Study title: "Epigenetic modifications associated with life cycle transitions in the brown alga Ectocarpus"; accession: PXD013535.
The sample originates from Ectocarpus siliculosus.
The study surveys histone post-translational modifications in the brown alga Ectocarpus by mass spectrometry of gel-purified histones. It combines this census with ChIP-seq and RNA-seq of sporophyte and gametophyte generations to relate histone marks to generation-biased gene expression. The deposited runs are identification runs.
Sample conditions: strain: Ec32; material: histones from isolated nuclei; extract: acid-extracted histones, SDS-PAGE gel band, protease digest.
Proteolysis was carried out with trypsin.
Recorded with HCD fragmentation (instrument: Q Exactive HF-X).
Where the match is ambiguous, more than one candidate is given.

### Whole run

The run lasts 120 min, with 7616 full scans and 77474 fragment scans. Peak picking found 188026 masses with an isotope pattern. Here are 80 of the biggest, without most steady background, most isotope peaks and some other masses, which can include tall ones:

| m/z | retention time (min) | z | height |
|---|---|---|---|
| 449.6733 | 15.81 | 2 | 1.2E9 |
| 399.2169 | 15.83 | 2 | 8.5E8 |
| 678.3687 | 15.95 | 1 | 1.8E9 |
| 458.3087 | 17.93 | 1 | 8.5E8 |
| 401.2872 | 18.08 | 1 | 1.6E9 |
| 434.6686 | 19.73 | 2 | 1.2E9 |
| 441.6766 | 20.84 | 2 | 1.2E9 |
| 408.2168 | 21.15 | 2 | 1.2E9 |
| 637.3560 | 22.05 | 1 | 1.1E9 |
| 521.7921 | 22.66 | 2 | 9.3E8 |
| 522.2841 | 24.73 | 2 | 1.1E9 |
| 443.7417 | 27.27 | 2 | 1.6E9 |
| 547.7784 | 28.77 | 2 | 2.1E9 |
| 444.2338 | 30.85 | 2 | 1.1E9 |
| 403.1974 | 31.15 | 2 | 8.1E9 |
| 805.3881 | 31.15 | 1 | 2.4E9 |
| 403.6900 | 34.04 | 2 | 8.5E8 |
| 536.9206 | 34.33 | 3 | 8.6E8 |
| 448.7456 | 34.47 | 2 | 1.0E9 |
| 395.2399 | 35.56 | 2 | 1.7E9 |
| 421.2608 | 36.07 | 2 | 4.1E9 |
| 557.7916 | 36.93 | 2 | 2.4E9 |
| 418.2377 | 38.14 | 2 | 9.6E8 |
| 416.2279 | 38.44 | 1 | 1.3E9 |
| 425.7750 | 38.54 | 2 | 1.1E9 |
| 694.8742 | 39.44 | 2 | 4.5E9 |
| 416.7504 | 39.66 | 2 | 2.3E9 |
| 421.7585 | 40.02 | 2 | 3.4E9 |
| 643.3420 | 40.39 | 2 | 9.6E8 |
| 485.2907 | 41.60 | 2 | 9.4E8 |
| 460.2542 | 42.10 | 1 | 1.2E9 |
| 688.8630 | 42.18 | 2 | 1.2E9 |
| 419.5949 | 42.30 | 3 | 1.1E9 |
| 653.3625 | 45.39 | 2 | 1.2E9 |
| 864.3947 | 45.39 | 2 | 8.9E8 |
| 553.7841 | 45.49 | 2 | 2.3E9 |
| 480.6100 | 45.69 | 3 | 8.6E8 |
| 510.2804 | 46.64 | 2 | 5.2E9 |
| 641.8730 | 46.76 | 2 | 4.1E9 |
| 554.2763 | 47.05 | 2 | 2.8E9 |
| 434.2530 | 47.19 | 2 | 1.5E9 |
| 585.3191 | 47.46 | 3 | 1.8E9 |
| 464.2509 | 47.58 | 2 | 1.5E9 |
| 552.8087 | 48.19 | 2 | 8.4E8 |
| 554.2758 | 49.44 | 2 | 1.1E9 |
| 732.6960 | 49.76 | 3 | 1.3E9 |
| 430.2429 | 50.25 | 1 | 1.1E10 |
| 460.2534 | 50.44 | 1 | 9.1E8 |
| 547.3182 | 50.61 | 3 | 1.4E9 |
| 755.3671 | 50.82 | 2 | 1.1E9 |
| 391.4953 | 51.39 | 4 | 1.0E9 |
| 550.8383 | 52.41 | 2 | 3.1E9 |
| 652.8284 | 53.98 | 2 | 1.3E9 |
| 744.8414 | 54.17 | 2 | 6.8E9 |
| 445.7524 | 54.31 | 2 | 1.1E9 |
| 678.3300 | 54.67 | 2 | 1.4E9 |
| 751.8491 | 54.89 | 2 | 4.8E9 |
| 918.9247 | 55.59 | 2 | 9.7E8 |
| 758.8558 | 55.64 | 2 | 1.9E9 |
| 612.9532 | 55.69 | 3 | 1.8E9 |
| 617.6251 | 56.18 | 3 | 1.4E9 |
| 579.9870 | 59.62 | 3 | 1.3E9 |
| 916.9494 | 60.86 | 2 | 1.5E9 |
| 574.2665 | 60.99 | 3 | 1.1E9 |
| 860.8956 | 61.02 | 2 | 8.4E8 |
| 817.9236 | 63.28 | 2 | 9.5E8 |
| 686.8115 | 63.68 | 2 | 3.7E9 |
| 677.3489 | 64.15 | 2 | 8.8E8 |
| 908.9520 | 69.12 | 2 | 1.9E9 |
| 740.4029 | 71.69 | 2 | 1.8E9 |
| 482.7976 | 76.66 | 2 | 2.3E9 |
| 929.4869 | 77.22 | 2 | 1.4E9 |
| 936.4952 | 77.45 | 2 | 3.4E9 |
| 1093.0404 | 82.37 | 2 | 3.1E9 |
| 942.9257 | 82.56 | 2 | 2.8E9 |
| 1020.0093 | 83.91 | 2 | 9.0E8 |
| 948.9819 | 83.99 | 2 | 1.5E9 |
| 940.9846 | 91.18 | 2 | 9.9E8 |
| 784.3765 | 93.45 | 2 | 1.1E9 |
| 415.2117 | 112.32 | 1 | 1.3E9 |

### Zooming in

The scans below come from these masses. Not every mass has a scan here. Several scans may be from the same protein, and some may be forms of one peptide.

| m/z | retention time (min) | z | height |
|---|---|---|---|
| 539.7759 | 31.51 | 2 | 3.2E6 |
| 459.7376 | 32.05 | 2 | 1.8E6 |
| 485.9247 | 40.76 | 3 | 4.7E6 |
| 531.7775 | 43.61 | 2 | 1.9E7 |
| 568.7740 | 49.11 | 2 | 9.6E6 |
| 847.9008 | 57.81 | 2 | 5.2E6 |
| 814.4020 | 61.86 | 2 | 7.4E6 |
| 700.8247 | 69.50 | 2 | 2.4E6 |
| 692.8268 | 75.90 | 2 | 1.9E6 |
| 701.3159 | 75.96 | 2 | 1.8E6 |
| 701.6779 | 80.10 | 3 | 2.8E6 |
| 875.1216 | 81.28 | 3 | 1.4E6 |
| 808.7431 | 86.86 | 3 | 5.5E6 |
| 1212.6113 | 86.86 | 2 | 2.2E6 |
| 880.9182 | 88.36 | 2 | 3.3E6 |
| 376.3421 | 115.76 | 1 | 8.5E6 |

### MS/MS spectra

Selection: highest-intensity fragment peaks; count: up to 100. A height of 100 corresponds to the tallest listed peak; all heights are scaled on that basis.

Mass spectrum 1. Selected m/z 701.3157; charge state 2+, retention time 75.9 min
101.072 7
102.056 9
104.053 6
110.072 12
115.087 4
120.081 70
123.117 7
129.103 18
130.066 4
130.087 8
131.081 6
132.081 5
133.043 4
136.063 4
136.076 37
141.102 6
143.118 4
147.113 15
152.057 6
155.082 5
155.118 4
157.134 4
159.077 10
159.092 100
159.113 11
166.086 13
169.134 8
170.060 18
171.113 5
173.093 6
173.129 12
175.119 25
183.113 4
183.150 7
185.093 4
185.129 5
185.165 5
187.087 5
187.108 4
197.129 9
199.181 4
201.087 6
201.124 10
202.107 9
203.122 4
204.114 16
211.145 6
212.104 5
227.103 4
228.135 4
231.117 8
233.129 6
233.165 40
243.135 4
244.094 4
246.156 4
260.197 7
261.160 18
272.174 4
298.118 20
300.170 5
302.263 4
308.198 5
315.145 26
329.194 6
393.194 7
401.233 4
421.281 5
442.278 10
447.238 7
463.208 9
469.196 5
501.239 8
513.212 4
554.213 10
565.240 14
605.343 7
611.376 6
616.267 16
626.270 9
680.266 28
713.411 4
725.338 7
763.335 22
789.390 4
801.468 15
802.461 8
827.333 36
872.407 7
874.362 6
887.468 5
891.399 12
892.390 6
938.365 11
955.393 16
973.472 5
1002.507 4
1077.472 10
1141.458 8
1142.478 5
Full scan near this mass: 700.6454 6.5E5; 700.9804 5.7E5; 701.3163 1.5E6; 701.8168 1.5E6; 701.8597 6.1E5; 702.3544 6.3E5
Candidate: FLWQFN[Deamidated]GDM[Oxidation]AR (99%)
From: Uncharacterized protein (Esi_0231_0015, D7FSC2)
Identified fragments: 175.119 = y1; 246.156 = y2; 393.194 = y3; 565.240 = y5; 680.266 = y6; 827.333 = y7; 955.393 = y8; 261.160 = b2; 447.238 = b3; 329.194 = y3-CH4SO; 501.239 = y5-CH4SO; 616.267 = y6-CH4SO; 763.335 = y7-CH4SO; 891.399 = y8-CH4SO; 938.365 = y8-NH3; 469.196 = y8-H2O++; 1077.472 = y9-CH4SO; 233.165 = a2; 101.072 = imm Q; 104.053 = imm M; 120.081 = imm F; 159.092 = imm W

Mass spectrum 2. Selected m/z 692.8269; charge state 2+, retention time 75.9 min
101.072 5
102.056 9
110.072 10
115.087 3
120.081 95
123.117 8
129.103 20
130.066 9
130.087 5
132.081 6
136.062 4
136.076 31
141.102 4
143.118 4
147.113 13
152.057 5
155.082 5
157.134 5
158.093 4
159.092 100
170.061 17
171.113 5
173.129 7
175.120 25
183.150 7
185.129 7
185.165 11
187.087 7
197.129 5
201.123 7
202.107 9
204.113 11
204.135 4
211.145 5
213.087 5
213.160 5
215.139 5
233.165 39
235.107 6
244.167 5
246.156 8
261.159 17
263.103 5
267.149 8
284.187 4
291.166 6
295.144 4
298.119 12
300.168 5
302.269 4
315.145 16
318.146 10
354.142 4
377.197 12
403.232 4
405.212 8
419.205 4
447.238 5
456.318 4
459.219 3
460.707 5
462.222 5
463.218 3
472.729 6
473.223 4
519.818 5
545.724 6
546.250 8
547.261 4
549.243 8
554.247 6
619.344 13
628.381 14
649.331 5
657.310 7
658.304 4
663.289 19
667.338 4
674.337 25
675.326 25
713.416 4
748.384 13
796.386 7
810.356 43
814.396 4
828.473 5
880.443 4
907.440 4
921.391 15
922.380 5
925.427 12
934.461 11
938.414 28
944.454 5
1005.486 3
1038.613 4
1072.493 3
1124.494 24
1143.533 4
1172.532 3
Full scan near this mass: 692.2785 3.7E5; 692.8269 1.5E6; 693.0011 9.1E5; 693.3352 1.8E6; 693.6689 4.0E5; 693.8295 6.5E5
Compared with scan 1, the neutral mass is about 16.98 Da lighter. Shared peaks include that scan's b2, b3, y1 and y2. Shifted by that mass: scan 1's y6 to 663.289, y7 to 810.356, y8 to 938.414.
Candidate: FLWQFNGDMAR (99%)
From: Uncharacterized protein (Esi_0231_0015, D7FSC2)
Identified fragments: 175.120 = y1; 246.156 = y2; 377.197 = y3; 549.243 = y5; 663.289 = y6; 810.356 = y7; 938.414 = y8; 1124.494 = y9; 261.159 = b2; 447.238 = b3; 158.093 = y1-NH3; 921.391 = y8-NH3; 460.707 = y8-H2O++; 233.165 = a2; 300.168 = internal LW; 315.145 = internal WQ; 101.072 = imm Q; 120.081 = imm F; 159.092 = imm W

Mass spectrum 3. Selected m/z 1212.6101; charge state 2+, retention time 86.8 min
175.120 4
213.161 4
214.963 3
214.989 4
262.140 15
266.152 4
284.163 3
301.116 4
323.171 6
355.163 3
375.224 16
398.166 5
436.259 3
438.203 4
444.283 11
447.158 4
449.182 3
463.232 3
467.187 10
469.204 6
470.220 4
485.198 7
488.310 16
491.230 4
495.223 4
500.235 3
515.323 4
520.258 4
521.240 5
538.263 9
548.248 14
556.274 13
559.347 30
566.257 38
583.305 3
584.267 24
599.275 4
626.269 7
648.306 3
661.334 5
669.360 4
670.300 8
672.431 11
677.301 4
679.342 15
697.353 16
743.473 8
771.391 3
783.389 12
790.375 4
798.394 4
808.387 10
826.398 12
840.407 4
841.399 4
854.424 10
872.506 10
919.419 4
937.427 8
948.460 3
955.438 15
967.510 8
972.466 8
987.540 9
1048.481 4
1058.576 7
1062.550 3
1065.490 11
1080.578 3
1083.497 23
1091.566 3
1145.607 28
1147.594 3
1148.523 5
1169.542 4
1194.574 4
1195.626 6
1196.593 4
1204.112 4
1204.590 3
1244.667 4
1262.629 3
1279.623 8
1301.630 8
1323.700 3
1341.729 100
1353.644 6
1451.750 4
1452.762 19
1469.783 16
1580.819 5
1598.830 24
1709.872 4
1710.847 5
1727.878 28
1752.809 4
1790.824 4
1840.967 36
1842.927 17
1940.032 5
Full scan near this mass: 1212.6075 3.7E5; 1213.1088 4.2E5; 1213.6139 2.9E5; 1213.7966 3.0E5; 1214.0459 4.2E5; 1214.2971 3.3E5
Candidate: AGDGPSVLEEQPVSADEAIALIDK (99%)
From: Uncharacterized protein (Esi_0231_0015, D7FSC2)
Identified fragments: 262.140 = y2; 375.224 = y3; 488.310 = y4; 559.347 = y5; 672.431 = y6; 743.473 = y7; 872.506 = y8; 987.540 = y9; 1058.576 = y10; 1145.607 = y11; 1244.667 = y12; 1341.729 = y13; 1469.783 = y14; 1598.830 = y15; 1727.878 = y16; 1840.967 = y17; 1940.032 = y18; 1062.550 = y20++; 301.116 = b4; 398.166 = b5; 485.198 = b6; 584.267 = b7; 697.353 = b8; 826.398 = b9; 955.438 = b10; 1083.497 = b11; 1279.623 = b13; 1752.809 = b18; 1323.700 = y13-H2O; 1452.762 = y14-NH3; 1580.819 = y15-H2O; 1709.872 = y16-H2O; 1710.847 = y16-NH3; 467.187 = b6-H2O; 566.257 = b7-H2O; 679.342 = b8-H2O; 808.387 = b9-H2O; 937.427 = b10-H2O; 1065.490 = b11-H2O; 556.274 = a7; 669.360 = a8; 1204.112 = p-NH3++; 213.161 = internal VL; 266.152 = internal PSV-H2O; 284.163 = internal PSV; 355.163 = internal EQP; 500.235 = internal LEEQ

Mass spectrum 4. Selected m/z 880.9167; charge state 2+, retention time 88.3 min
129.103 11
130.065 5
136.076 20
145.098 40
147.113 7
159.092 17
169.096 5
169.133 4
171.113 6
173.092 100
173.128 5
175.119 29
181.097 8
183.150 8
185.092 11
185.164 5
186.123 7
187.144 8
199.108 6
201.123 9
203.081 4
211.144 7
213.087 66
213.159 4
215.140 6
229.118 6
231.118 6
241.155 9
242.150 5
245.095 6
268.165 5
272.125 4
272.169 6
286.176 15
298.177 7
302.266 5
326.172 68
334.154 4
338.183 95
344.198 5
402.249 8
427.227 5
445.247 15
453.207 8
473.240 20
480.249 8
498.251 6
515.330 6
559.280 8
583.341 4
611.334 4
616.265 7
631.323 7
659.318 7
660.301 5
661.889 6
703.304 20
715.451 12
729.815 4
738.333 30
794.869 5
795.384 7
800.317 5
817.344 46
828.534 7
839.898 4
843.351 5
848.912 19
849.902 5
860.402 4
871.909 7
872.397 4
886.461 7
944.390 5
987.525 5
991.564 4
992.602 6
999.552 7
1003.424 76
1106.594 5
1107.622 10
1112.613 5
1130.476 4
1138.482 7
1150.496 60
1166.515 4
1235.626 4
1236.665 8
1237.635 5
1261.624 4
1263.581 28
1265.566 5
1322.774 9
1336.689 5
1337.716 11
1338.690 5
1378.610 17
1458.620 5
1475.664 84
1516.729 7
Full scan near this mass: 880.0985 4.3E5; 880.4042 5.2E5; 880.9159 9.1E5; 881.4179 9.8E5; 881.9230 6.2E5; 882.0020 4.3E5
Candidate: TALPDLFWNSYDYR (99%)
From: Uncharacterized protein (Esi_0231_0015, D7FSC2)
Identified fragments: 175.119 = y1; 338.183 = y2; 453.207 = y3; 616.265 = y4; 703.304 = y5; 817.344 = y6; 1003.424 = y7; 1150.496 = y8; 1263.581 = y9; 1378.610 = y10; 1475.664 = y11; 738.333 = y11++; 794.869 = y12++; 173.092 = b2; 286.176 = b3; 498.251 = b5; 611.334 = b6; 800.317 = y6-NH3; 1458.620 = y11-NH3; 729.815 = y11-NH3++; 268.165 = b3-H2O; 480.249 = b5-H2O; 145.098 = a2; 583.341 = a6; 871.909 = p-H2O++; 872.397 = p-NH3++; 183.150 = internal LP-CO; 185.092 = internal PD-CO; 201.123 = internal DL-CO; 211.144 = internal LP; 213.087 = internal PD; 229.118 = internal DL; 326.172 = internal LPD; 334.154 = internal FW; 473.240 = internal PDLF; 659.318 = internal PDLFW; 136.076 = imm Y; 159.092 = imm W

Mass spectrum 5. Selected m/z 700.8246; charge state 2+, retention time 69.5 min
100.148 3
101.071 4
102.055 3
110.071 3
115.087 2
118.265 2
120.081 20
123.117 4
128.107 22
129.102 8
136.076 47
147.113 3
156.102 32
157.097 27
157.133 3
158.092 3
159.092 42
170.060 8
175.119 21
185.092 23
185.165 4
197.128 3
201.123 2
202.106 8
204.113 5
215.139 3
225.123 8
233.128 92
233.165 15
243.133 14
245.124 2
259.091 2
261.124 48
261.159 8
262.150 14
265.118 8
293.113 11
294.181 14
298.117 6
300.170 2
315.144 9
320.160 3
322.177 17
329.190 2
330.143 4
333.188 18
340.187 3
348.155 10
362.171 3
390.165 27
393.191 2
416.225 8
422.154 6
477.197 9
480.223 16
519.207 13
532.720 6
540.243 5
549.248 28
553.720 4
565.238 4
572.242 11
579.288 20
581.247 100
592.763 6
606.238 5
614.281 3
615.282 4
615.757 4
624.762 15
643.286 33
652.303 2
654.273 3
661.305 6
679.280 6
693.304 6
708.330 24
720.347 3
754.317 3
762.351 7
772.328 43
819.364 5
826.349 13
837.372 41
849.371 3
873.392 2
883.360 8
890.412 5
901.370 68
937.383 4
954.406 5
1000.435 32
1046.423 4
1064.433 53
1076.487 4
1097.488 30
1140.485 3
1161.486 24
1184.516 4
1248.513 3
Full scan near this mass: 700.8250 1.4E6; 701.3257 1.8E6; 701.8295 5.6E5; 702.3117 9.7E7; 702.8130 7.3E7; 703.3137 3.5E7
Relative to scan 1, this peptide measures about 0.98 Da lighter. Shared peaks include scan 1's b2, y1, y3 and y5. Moved by the same mass: scan 1's y6 to 679.280, y7 to 826.349, y8 to 954.406.
Candidate: FLWQFNGDM[Oxidation]AR (90%)
From: Uncharacterized protein (Esi_0231_0015, D7FSC2)
Identified fragments: 175.119 = y1; 393.191 = y3; 565.238 = y5; 679.280 = y6; 826.349 = y7; 954.406 = y8; 1140.485 = y9; 261.159 = b2; 158.092 = y1-NH3; 329.190 = y3-CH4SO; 615.282 = y6-CH4SO; 762.351 = y7-CH4SO; 890.412 = y8-CH4SO; 937.383 = y8-NH3; 1076.487 = y9-CH4SO; 233.165 = a2; 101.071 = imm Q; 120.081 = imm F; 159.092 = imm W

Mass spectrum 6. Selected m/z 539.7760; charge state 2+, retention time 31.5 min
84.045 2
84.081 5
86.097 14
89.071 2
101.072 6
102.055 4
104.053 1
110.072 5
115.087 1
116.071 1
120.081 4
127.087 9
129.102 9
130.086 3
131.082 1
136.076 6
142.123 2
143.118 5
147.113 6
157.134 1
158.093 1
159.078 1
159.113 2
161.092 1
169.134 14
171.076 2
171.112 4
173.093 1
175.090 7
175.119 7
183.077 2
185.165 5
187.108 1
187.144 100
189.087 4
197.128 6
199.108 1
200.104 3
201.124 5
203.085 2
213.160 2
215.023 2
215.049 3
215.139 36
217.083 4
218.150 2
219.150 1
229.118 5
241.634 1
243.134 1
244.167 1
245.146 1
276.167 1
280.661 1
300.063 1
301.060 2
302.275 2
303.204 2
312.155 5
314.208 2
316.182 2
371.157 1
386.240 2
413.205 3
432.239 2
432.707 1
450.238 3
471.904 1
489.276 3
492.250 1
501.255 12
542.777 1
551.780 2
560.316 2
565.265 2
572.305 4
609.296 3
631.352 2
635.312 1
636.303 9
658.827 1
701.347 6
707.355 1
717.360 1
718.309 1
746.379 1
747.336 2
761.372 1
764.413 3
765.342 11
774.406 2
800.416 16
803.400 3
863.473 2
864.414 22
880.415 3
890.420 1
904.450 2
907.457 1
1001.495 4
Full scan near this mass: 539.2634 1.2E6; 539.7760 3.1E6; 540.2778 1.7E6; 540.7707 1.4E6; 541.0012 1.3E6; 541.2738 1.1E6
Candidate: TIVEADM[Oxidation]GVK (99%)
From: Uncharacterized protein (Esi_0231_0015, D7FSC2)
Identified fragments: 147.113 = y1; 303.204 = y3; 450.238 = y4; 565.265 = y5; 636.303 = y6; 765.342 = y7; 864.414 = y8; 432.707 = y8++; 215.139 = b2; 314.208 = b3; 129.102 = y1-H2O; 130.086 = y1-NH3; 386.240 = y4-CH4SO; 572.305 = y6-CH4SO; 701.347 = y7-CH4SO; 747.336 = y7-H2O; 800.416 = y8-CH4SO; 197.128 = b2-H2O; 187.144 = a2; 185.165 = internal IV-CO; 201.124 = internal VE-CO; 213.160 = internal IV; 229.118 = internal VE; 84.045 = imm E-H2O; 84.081 = imm K-NH3; 86.097 = imm L/I; 102.055 = imm E; 104.053 = imm M

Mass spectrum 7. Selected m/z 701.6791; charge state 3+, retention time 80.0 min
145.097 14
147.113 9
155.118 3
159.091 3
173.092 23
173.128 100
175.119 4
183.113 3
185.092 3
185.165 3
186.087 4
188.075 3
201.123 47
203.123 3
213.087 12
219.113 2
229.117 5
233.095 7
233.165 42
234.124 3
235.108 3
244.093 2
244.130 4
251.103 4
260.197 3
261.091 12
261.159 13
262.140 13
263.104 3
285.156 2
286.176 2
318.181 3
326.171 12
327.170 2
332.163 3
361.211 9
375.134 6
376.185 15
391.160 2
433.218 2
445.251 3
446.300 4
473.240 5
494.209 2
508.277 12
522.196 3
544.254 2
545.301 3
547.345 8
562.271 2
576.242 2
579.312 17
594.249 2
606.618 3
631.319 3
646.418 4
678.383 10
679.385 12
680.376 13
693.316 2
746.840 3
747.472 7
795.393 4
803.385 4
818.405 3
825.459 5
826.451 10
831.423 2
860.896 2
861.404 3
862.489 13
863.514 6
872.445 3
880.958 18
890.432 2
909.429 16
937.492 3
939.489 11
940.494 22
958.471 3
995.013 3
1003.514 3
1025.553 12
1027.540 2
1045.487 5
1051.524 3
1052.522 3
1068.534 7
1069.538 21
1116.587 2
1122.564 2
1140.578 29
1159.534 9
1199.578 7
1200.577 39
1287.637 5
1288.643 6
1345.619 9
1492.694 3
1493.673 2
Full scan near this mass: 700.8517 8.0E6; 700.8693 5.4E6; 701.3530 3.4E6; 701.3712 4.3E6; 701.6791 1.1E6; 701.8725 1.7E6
Against scan 4, the neutral mass is about 342.20 Da heavier. Shared peaks include scan 4's b2 and b3. Moved by the same mass: scan 4's y2 to 680.376 (y5 here), y3 to 795.393 (y6 here), y4 to 958.471 (y7 here), y5 to 1045.487 (y8 here), y6 to 1159.534 (y9 here).
Candidate: TALPDLFWNSYDYRVDK (99%)
From: Uncharacterized protein (Esi_0231_0015, D7FSC2)
Identified fragments: 147.113 = y1; 262.140 = y2; 361.211 = y3; 680.376 = y5; 795.393 = y6; 958.471 = y7; 1045.487 = y8; 1159.534 = y9; 1345.619 = y10; 1492.694 = y11; 746.840 = y11++; 803.385 = y12++; 860.896 = y13++; 909.429 = y14++; 606.618 = y14+++; 173.092 = b2; 286.176 = b3; 244.130 = y2-H2O; 145.097 = a2; 159.091 = imm W; 861.404 = y13++ M+1
Probably co-isolated: LFDYDTVTSVLK (2+), giving 260.197 = y2; 261.159 = b2; 376.185 = b3; 446.300 = y4; 547.345 = y5; 646.418 = y6; 862.489 = y8; 1025.553 = y9; 1140.578 = y10

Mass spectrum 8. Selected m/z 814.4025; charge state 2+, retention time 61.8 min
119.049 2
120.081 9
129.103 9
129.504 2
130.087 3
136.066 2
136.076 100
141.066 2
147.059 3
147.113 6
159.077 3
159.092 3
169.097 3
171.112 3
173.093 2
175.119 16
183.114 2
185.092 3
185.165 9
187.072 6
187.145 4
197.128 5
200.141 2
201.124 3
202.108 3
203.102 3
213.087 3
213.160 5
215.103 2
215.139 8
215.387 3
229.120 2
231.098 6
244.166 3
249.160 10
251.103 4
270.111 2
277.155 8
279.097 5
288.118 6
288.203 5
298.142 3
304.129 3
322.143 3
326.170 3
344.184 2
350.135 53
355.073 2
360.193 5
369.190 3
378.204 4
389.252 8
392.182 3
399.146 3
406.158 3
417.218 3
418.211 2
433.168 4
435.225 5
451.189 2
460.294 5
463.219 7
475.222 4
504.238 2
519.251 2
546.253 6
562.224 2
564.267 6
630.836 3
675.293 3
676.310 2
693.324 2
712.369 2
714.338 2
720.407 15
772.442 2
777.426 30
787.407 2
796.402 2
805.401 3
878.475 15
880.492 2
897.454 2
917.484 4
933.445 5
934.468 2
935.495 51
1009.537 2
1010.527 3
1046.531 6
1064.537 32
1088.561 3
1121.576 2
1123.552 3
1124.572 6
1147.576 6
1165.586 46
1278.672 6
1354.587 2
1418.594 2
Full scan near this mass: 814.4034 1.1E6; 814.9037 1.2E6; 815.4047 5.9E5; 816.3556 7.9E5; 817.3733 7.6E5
Candidate: ADYLTEGTGPYATLR (99%)
From: Uncharacterized protein (Esi_0231_0015, D7FSC2)
Identified fragments: 175.119 = y1; 288.203 = y2; 389.252 = y3; 720.407 = y6; 777.426 = y7; 878.475 = y8; 935.495 = y9; 1064.537 = y10; 1165.586 = y11; 1278.672 = y12; 187.072 = b2; 350.135 = b3; 463.219 = b4; 564.267 = b5; 917.484 = y9-H2O; 1046.531 = y10-H2O; 1147.576 = y11-H2O; 630.836 = y12-H2O++; 712.369 = y13-H2O++; 546.253 = b5-H2O; 675.293 = b6-H2O; 159.077 = a2; 322.143 = a3; 435.225 = a4; 805.401 = p-H2O++; 173.093 = internal AT; 187.145 = internal LT-CO; 197.128 = internal LT-H2O; 203.102 = internal TE-CO; 213.087 = internal TE-H2O; 215.139 = internal LT; 231.098 = internal TE; 249.160 = internal YL-CO; 251.103 = internal DY-CO; 270.111 = internal TEG-H2O; 277.155 = internal YL; 279.097 = internal DY; 288.118 = internal TEG; 326.170 = internal LTE-H2O; 344.184 = internal LTE; 360.193 = internal YLT-H2O; 378.204 = internal YLT; 392.182 = internal DYL; 136.076 = imm Y

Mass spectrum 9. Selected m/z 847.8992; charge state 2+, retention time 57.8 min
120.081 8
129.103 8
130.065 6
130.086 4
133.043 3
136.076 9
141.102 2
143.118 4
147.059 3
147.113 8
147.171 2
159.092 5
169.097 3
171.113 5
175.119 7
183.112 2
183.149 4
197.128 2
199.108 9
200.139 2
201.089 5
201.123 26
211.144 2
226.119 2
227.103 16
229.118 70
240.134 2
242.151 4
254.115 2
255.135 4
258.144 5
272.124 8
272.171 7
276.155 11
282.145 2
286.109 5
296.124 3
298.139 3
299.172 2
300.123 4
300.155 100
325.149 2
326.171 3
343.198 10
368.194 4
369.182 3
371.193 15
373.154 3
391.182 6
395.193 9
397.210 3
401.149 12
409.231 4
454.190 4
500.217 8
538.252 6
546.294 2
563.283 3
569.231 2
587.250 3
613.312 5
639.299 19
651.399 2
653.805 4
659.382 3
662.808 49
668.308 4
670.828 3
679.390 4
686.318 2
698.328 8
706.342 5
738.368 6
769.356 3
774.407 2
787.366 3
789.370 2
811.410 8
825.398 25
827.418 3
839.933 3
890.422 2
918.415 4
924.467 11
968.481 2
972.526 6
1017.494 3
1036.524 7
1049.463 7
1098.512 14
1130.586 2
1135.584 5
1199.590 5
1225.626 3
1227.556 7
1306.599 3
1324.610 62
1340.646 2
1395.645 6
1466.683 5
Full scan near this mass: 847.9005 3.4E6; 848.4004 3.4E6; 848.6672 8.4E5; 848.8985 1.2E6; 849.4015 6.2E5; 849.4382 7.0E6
Candidate: VEAAPEC[Propionamide]VSVTFDEK (90%)
From: Uncharacterized protein (Esi_0231_0015, D7FSC2)
Identified fragments: 147.113 = y1; 276.155 = y2; 391.182 = y3; 538.252 = y4; 639.299 = y5; 738.368 = y6; 825.398 = y7; 924.467 = y8; 1098.512 = y9; 1227.556 = y10; 1324.610 = y11; 662.808 = y11++; 1395.645 = y12; 698.328 = y12++; 1466.683 = y13; 229.118 = b2; 300.155 = b3; 371.193 = b4; 129.103 = y1-H2O; 130.086 = y1-NH3; 258.144 = y2-H2O; 1306.599 = y11-H2O; 653.805 = y11-H2O++; 282.145 = b3-H2O; 201.123 = a2; 343.198 = a4; 141.102 = internal AP-CO; 169.097 = internal AP; 199.108 = internal PE-CO; 201.089 = internal EA; 227.103 = internal PE; 240.134 = internal AAP; 254.115 = internal EAA-H2O; 272.124 = internal EAA; 298.139 = internal APE; 401.149 = internal PEC[Propionamide]; 500.217 = internal PEC[Propionamide]V; 587.250 = internal PEC[Propionamide]VS; 686.318 = internal PEC[Propionamide]VSV; 120.081 = imm F

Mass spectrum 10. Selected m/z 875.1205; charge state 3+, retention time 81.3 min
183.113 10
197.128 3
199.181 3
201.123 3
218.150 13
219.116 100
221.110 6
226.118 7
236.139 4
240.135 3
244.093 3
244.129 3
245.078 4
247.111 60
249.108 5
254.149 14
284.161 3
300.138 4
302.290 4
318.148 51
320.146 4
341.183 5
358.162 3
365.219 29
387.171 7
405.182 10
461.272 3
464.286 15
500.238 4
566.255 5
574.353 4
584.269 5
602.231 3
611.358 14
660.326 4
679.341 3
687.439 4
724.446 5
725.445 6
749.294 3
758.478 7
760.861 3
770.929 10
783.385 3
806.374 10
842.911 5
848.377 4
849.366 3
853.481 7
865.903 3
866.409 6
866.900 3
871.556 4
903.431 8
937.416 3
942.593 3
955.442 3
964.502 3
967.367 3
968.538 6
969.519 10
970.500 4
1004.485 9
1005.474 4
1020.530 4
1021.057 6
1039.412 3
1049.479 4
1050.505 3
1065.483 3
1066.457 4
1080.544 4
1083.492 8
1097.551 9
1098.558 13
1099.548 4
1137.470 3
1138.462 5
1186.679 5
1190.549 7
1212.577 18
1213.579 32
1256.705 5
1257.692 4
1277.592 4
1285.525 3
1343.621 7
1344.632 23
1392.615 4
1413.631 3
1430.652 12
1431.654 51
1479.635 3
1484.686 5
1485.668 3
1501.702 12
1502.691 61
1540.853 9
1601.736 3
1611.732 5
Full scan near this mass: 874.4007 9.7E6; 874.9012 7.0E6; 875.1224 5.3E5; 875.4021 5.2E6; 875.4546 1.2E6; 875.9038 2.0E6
Relative to scan 3, this peptide measures about 199.13 Da heavier. The peaks in common include that scan's b7, b10 and b11. Moved by the same mass: that scan's y2 to 461.272 (y4 here), y3 to 574.353 (y5 here), y4 to 687.439 (y6 here), y5 to 758.478 (y7 here), y6 to 871.556 (y8 here).
Candidate: AGDGPSVLEEQPVSADEAIALIDKAK (90%)
From: Uncharacterized protein (Esi_0231_0015, D7FSC2)
Identified fragments: 218.150 = y2; 461.272 = y4; 574.353 = y5; 687.439 = y6; 758.478 = y7; 871.556 = y8; 942.593 = y9; 1186.679 = y11; 1257.692 = y12; 1540.853 = y15; 770.929 = y15++; 1020.530 = y19++; 244.093 = b3; 584.269 = b7; 955.442 = b10; 1083.492 = b11; 201.123 = y2-NH3; 566.255 = b7-H2O; 679.341 = b8-H2O; 937.416 = b10-H2O; 1065.483 = b11-H2O; 1066.457 = b11-NH3
Probably co-isolated: M[Oxidation]VASMDEDELFVFAK (2+), giving 247.111 = b2; 318.148 = b3; 365.219 = y3; 405.182 = b4; 464.286 = y4; 611.358 = y5; 853.481 = y7; 1097.551 = y9; 1212.577 = y10; 1343.621 = y11; 1430.652 = y12

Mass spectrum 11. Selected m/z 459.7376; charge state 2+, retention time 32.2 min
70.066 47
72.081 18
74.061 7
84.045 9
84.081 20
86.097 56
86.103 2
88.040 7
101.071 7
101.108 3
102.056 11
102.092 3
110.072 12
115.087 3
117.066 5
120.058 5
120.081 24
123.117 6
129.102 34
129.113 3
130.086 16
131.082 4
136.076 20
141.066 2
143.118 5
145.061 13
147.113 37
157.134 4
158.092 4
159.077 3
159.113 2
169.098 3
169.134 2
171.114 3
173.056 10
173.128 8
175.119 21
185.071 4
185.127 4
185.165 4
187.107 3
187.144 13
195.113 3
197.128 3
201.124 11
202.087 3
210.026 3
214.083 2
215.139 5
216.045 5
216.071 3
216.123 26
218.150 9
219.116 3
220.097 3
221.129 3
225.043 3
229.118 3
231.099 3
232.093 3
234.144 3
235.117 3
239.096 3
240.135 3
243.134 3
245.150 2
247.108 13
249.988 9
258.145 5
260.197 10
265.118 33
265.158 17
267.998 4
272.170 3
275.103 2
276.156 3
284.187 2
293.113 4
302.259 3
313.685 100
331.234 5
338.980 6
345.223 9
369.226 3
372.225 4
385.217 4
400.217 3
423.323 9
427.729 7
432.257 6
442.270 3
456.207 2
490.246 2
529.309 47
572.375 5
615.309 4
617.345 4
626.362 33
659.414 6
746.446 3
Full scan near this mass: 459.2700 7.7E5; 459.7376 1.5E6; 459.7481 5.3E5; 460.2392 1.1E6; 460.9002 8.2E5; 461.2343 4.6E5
Candidate: EYPPSGIR (98%)
From: Uncharacterized protein (Esi_0231_0015, D7FSC2)
Identified fragments: 175.119 = y1; 345.223 = y3; 432.257 = y4; 529.309 = y5; 265.158 = y5++; 626.362 = y6; 313.685 = y6++; 293.113 = b2; 158.092 = y1-NH3; 275.103 = b2-H2O; 102.056 = a1; 265.118 = a2; 117.066 = internal SG-CO; 143.118 = internal GI-CO; 145.061 = internal SG; 171.114 = internal GI; 195.113 = internal PP; 240.135 = internal SGI-H2O; 258.145 = internal SGI; 70.066 = imm P; 84.045 = imm E-H2O; 86.097 = imm L/I; 129.113 = imm R; 136.076 = imm Y

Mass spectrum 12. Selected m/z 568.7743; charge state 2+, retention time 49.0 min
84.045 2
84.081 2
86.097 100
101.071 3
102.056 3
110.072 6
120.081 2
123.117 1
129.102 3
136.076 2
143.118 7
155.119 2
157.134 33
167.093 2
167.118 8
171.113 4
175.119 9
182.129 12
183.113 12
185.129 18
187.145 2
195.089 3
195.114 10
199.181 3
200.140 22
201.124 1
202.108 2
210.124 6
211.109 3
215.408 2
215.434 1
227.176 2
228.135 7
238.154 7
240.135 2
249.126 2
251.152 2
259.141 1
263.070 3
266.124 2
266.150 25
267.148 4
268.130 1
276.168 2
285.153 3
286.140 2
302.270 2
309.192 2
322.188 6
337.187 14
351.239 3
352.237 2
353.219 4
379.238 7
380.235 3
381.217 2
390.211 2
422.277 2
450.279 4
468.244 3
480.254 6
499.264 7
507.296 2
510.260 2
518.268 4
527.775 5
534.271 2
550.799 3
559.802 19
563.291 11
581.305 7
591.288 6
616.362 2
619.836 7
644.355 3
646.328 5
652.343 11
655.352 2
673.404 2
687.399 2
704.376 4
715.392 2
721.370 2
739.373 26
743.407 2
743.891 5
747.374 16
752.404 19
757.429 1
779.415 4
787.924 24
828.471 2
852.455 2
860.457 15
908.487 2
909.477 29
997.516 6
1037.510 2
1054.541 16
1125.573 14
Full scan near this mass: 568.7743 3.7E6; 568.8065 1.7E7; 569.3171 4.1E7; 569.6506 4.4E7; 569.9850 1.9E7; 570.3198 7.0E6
Candidate: VADM[Oxidation]LGPDFR (99%)
From: Uncharacterized protein (Esi_0231_0015, D7FSC2)
Identified fragments: 175.119 = y1; 322.188 = y2; 534.271 = y4; 591.288 = y5; 704.376 = y6; 171.113 = b2; 286.140 = b3; 268.130 = b3-H2O; 143.118 = a2; 86.097 = imm L/I; 120.081 = imm F

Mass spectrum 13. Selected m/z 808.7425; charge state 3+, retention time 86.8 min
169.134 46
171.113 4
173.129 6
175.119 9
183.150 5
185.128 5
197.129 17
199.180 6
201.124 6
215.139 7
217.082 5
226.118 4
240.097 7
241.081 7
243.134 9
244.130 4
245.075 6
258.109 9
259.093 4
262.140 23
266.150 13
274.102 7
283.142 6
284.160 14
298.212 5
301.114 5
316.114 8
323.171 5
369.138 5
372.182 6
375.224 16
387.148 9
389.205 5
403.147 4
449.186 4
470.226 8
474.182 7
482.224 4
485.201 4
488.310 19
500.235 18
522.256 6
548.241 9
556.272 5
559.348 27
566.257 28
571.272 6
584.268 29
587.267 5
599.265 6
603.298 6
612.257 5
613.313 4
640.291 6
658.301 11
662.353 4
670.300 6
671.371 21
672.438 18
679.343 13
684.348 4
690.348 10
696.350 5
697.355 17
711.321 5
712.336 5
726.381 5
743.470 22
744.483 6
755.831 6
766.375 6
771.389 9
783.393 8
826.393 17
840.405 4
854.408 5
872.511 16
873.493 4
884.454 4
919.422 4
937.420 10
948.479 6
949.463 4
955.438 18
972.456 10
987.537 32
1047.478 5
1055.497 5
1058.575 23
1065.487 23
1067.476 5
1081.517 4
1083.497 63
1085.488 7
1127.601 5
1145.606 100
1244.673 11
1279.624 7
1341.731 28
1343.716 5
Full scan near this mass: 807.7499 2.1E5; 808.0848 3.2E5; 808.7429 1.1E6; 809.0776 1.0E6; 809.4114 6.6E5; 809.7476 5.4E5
Same neutral mass as scan 3, in a different charge state and at about the same time. The peaks in common include scan 3's y6, y7, y8, y9, y10, y11, y12 and y13.
Candidate: AGDGPSVLEEQPVSADEAIALIDK (99%)
From: Uncharacterized protein (Esi_0231_0015, D7FSC2)
Identified fragments: 262.140 = y2; 375.224 = y3; 488.310 = y4; 559.348 = y5; 672.438 = y6; 743.470 = y7; 872.511 = y8; 987.537 = y9; 1058.575 = y10; 1145.606 = y11; 1244.673 = y12; 1341.731 = y13; 671.371 = y13++; 301.114 = b4; 485.201 = b6; 584.268 = b7; 697.355 = b8; 826.393 = b9; 955.438 = b10; 1083.497 = b11; 1279.624 = b13; 244.130 = y2-H2O; 1127.601 = y11-H2O; 566.257 = b7-H2O; 679.343 = b8-H2O; 937.420 = b10-H2O; 1065.487 = b11-H2O; 556.272 = a7; 1055.497 = a11; 169.134 = internal PV-CO; 185.128 = internal AI; 197.129 = internal PV; 215.139 = internal LE-CO; 226.118 = internal QP; 240.097 = internal EQ-H2O; 241.081 = internal EE-H2O; 243.134 = internal LE; 258.109 = internal EQ; 259.093 = internal EE; 266.150 = internal PSV-H2O; 274.102 = internal SAD; 284.160 = internal PSV; 298.212 = internal IAL; 316.114 = internal ADE; 403.147 = internal SADE; 470.226 = internal PVSAD; 500.235 = internal LEEQ; 599.265 = internal PVSADE

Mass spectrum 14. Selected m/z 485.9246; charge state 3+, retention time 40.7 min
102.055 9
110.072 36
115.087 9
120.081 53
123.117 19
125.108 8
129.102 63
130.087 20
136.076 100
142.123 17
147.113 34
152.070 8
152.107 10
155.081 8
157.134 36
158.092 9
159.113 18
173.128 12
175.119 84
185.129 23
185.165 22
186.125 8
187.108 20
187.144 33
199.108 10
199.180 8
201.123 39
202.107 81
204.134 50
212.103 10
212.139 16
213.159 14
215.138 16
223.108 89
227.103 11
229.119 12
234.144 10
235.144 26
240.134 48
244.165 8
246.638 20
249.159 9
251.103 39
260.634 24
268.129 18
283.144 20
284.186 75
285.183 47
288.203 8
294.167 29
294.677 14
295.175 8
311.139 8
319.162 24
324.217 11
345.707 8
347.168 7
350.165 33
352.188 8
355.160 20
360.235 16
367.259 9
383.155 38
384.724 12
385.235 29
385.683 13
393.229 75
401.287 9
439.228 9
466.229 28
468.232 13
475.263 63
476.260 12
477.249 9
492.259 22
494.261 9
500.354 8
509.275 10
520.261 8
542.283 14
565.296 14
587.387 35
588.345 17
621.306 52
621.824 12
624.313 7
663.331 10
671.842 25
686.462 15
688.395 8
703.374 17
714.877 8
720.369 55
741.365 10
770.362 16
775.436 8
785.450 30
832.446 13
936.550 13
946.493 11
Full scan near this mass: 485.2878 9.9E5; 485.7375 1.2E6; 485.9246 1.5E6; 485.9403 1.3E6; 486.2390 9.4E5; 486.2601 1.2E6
Candidate: LTGTHNGPLVFDGK (99%)
From: Uncharacterized protein (Esi_0231_0015, D7FSC2)
Identified fragments: 147.113 = y1; 204.134 = y2; 319.162 = y3; 466.229 = y4; 565.296 = y5; 775.436 = y7; 946.493 = y9; 542.283 = y10++; 671.842 = y13++; 215.138 = b2; 624.313 = b6; 129.102 = y1-H2O; 130.087 = y1-NH3; 186.125 = y2-H2O; 187.108 = y2-NH3; 492.259 = b5-H2O; 187.144 = a2; 244.165 = a3; 110.072 = imm H; 120.081 = imm F

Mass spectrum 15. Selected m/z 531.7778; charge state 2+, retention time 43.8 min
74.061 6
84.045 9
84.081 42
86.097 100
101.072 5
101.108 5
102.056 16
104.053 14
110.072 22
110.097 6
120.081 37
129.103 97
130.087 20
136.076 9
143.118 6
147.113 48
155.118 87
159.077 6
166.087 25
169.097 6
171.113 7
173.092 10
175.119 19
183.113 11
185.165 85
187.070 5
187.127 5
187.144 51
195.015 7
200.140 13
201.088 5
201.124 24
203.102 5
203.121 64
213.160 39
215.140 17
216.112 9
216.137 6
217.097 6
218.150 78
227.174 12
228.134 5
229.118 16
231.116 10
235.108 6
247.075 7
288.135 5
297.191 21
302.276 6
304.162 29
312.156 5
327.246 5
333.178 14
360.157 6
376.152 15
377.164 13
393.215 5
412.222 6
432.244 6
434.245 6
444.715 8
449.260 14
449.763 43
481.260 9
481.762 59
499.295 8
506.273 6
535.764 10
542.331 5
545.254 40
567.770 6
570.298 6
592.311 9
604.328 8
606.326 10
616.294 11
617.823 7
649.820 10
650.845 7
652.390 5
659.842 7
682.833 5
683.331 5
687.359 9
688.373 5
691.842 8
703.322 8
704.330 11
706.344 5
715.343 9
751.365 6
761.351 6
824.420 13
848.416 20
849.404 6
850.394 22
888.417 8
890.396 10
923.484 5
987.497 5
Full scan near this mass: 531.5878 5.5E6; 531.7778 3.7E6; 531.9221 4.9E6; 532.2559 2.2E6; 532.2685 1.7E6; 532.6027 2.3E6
Relative to scan 6, the neutral mass is about 16.00 Da lighter. Recurring here: that scan's b2 and y1. Shifted by that mass: that scan's y4 to 434.245, y8 to 848.416.
Candidate: TIVEADMGVK (90%)
From: Uncharacterized protein (Esi_0231_0015, D7FSC2)
Identified fragments: 147.113 = y1; 434.245 = y4; 848.416 = y8; 481.260 = y9++; 215.140 = b2; 129.103 = y1-H2O; 130.087 = y1-NH3; 74.061 = a1; 187.144 = a2; 84.045 = imm E-H2O; 84.081 = imm K-NH3; 86.097 = imm L/I; 101.108 = imm K; 102.056 = imm E; 104.053 = imm M
Probably co-isolated: VMDLM[Oxidation]VHM[Oxidation]ATVDAK (3+), giving 218.150 = y2; 231.116 = b2; 333.178 = y3; 432.244 = y4; 604.328 = y6; 751.365 = y7; 987.497 = y9

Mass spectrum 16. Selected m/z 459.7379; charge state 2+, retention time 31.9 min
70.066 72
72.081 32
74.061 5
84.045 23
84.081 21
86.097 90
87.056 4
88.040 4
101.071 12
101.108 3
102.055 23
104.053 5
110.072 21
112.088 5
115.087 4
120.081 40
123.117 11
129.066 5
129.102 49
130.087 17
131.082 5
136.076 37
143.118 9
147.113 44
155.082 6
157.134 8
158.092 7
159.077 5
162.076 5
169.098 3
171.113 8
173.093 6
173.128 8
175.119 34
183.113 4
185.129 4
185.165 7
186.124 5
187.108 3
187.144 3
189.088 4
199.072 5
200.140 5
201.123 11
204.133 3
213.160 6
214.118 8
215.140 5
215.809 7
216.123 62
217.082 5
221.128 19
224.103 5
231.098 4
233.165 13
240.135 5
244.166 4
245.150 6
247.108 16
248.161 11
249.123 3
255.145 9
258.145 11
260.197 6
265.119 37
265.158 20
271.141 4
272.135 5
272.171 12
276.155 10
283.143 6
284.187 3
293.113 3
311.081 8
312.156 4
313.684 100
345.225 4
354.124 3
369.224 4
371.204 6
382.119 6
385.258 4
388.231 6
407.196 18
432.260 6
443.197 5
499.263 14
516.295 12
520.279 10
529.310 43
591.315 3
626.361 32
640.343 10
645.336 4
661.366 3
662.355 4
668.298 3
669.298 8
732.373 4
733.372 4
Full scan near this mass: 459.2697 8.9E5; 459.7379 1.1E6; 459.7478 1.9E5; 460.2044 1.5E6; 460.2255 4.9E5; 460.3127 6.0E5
Same precursor as scan 11 and at about the same time. Shared peaks include that scan's b2, y1, y3, y4, y5, y5++, y6 and y6++.
Candidate: EYPPSGIR (90%)
From: Uncharacterized protein (Esi_0231_0015, D7FSC2)
Identified fragments: 175.119 = y1; 345.225 = y3; 432.260 = y4; 529.310 = y5; 265.158 = y5++; 626.361 = y6; 313.684 = y6++; 293.113 = b2; 158.092 = y1-NH3; 102.055 = a1; 265.119 = a2; 240.135 = internal SGI-H2O; 258.145 = internal SGI; 70.066 = imm P; 84.045 = imm E-H2O; 86.097 = imm L/I; 112.088 = imm R-NH3; 136.076 = imm Y

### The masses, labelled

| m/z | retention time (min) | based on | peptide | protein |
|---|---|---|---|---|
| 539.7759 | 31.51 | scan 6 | TIVEADM[Oxidation]GVK | Uncharacterized protein (D7FSC2) |
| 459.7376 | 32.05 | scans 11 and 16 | EYPPSGIR | Uncharacterized protein (D7FSC2) |
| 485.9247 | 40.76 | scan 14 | LTGTHNGPLVFDGK | Uncharacterized protein (D7FSC2) |
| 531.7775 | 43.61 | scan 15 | TIVEADMGVK | Uncharacterized protein (D7FSC2) |
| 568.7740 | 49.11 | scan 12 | VADM[Oxidation]LGPDFR | Uncharacterized protein (D7FSC2) |
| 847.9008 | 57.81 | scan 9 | VEAAPEC[Propionamide]VSVTFDEK | Uncharacterized protein (D7FSC2) |
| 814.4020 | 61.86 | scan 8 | ADYLTEGTGPYATLR | Uncharacterized protein (D7FSC2) |
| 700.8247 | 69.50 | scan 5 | FLWQFNGDM[Oxidation]AR | Uncharacterized protein (D7FSC2) |
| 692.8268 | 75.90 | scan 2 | FLWQFNGDMAR | Uncharacterized protein (D7FSC2) |
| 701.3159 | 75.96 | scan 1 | FLWQFN[Deamidated]GDM[Oxidation]AR | Uncharacterized protein (D7FSC2) |
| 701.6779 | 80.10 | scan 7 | TALPDLFWNSYDYRVDK | Uncharacterized protein (D7FSC2) |
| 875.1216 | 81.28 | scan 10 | AGDGPSVLEEQPVSADEAIALIDKAK | Uncharacterized protein (D7FSC2) |
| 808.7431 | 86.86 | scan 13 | AGDGPSVLEEQPVSADEAIALIDK | Uncharacterized protein (D7FSC2) |
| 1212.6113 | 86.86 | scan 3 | AGDGPSVLEEQPVSADEAIALIDK | Uncharacterized protein (D7FSC2) |
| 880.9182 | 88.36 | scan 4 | TALPDLFWNSYDYR | Uncharacterized protein (D7FSC2) |
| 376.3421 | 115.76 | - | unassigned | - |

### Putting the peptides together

- Scans 1, 2, 3, 4, 5, 6, 7, 8, 9, 10, 11, 12, 13, 14, 15 and 16: 11 peptides of Uncharacterized protein (Esi_0231_0015, D7FSC2). These scans cover residues 2-90 and 102-138 of its 693 residues.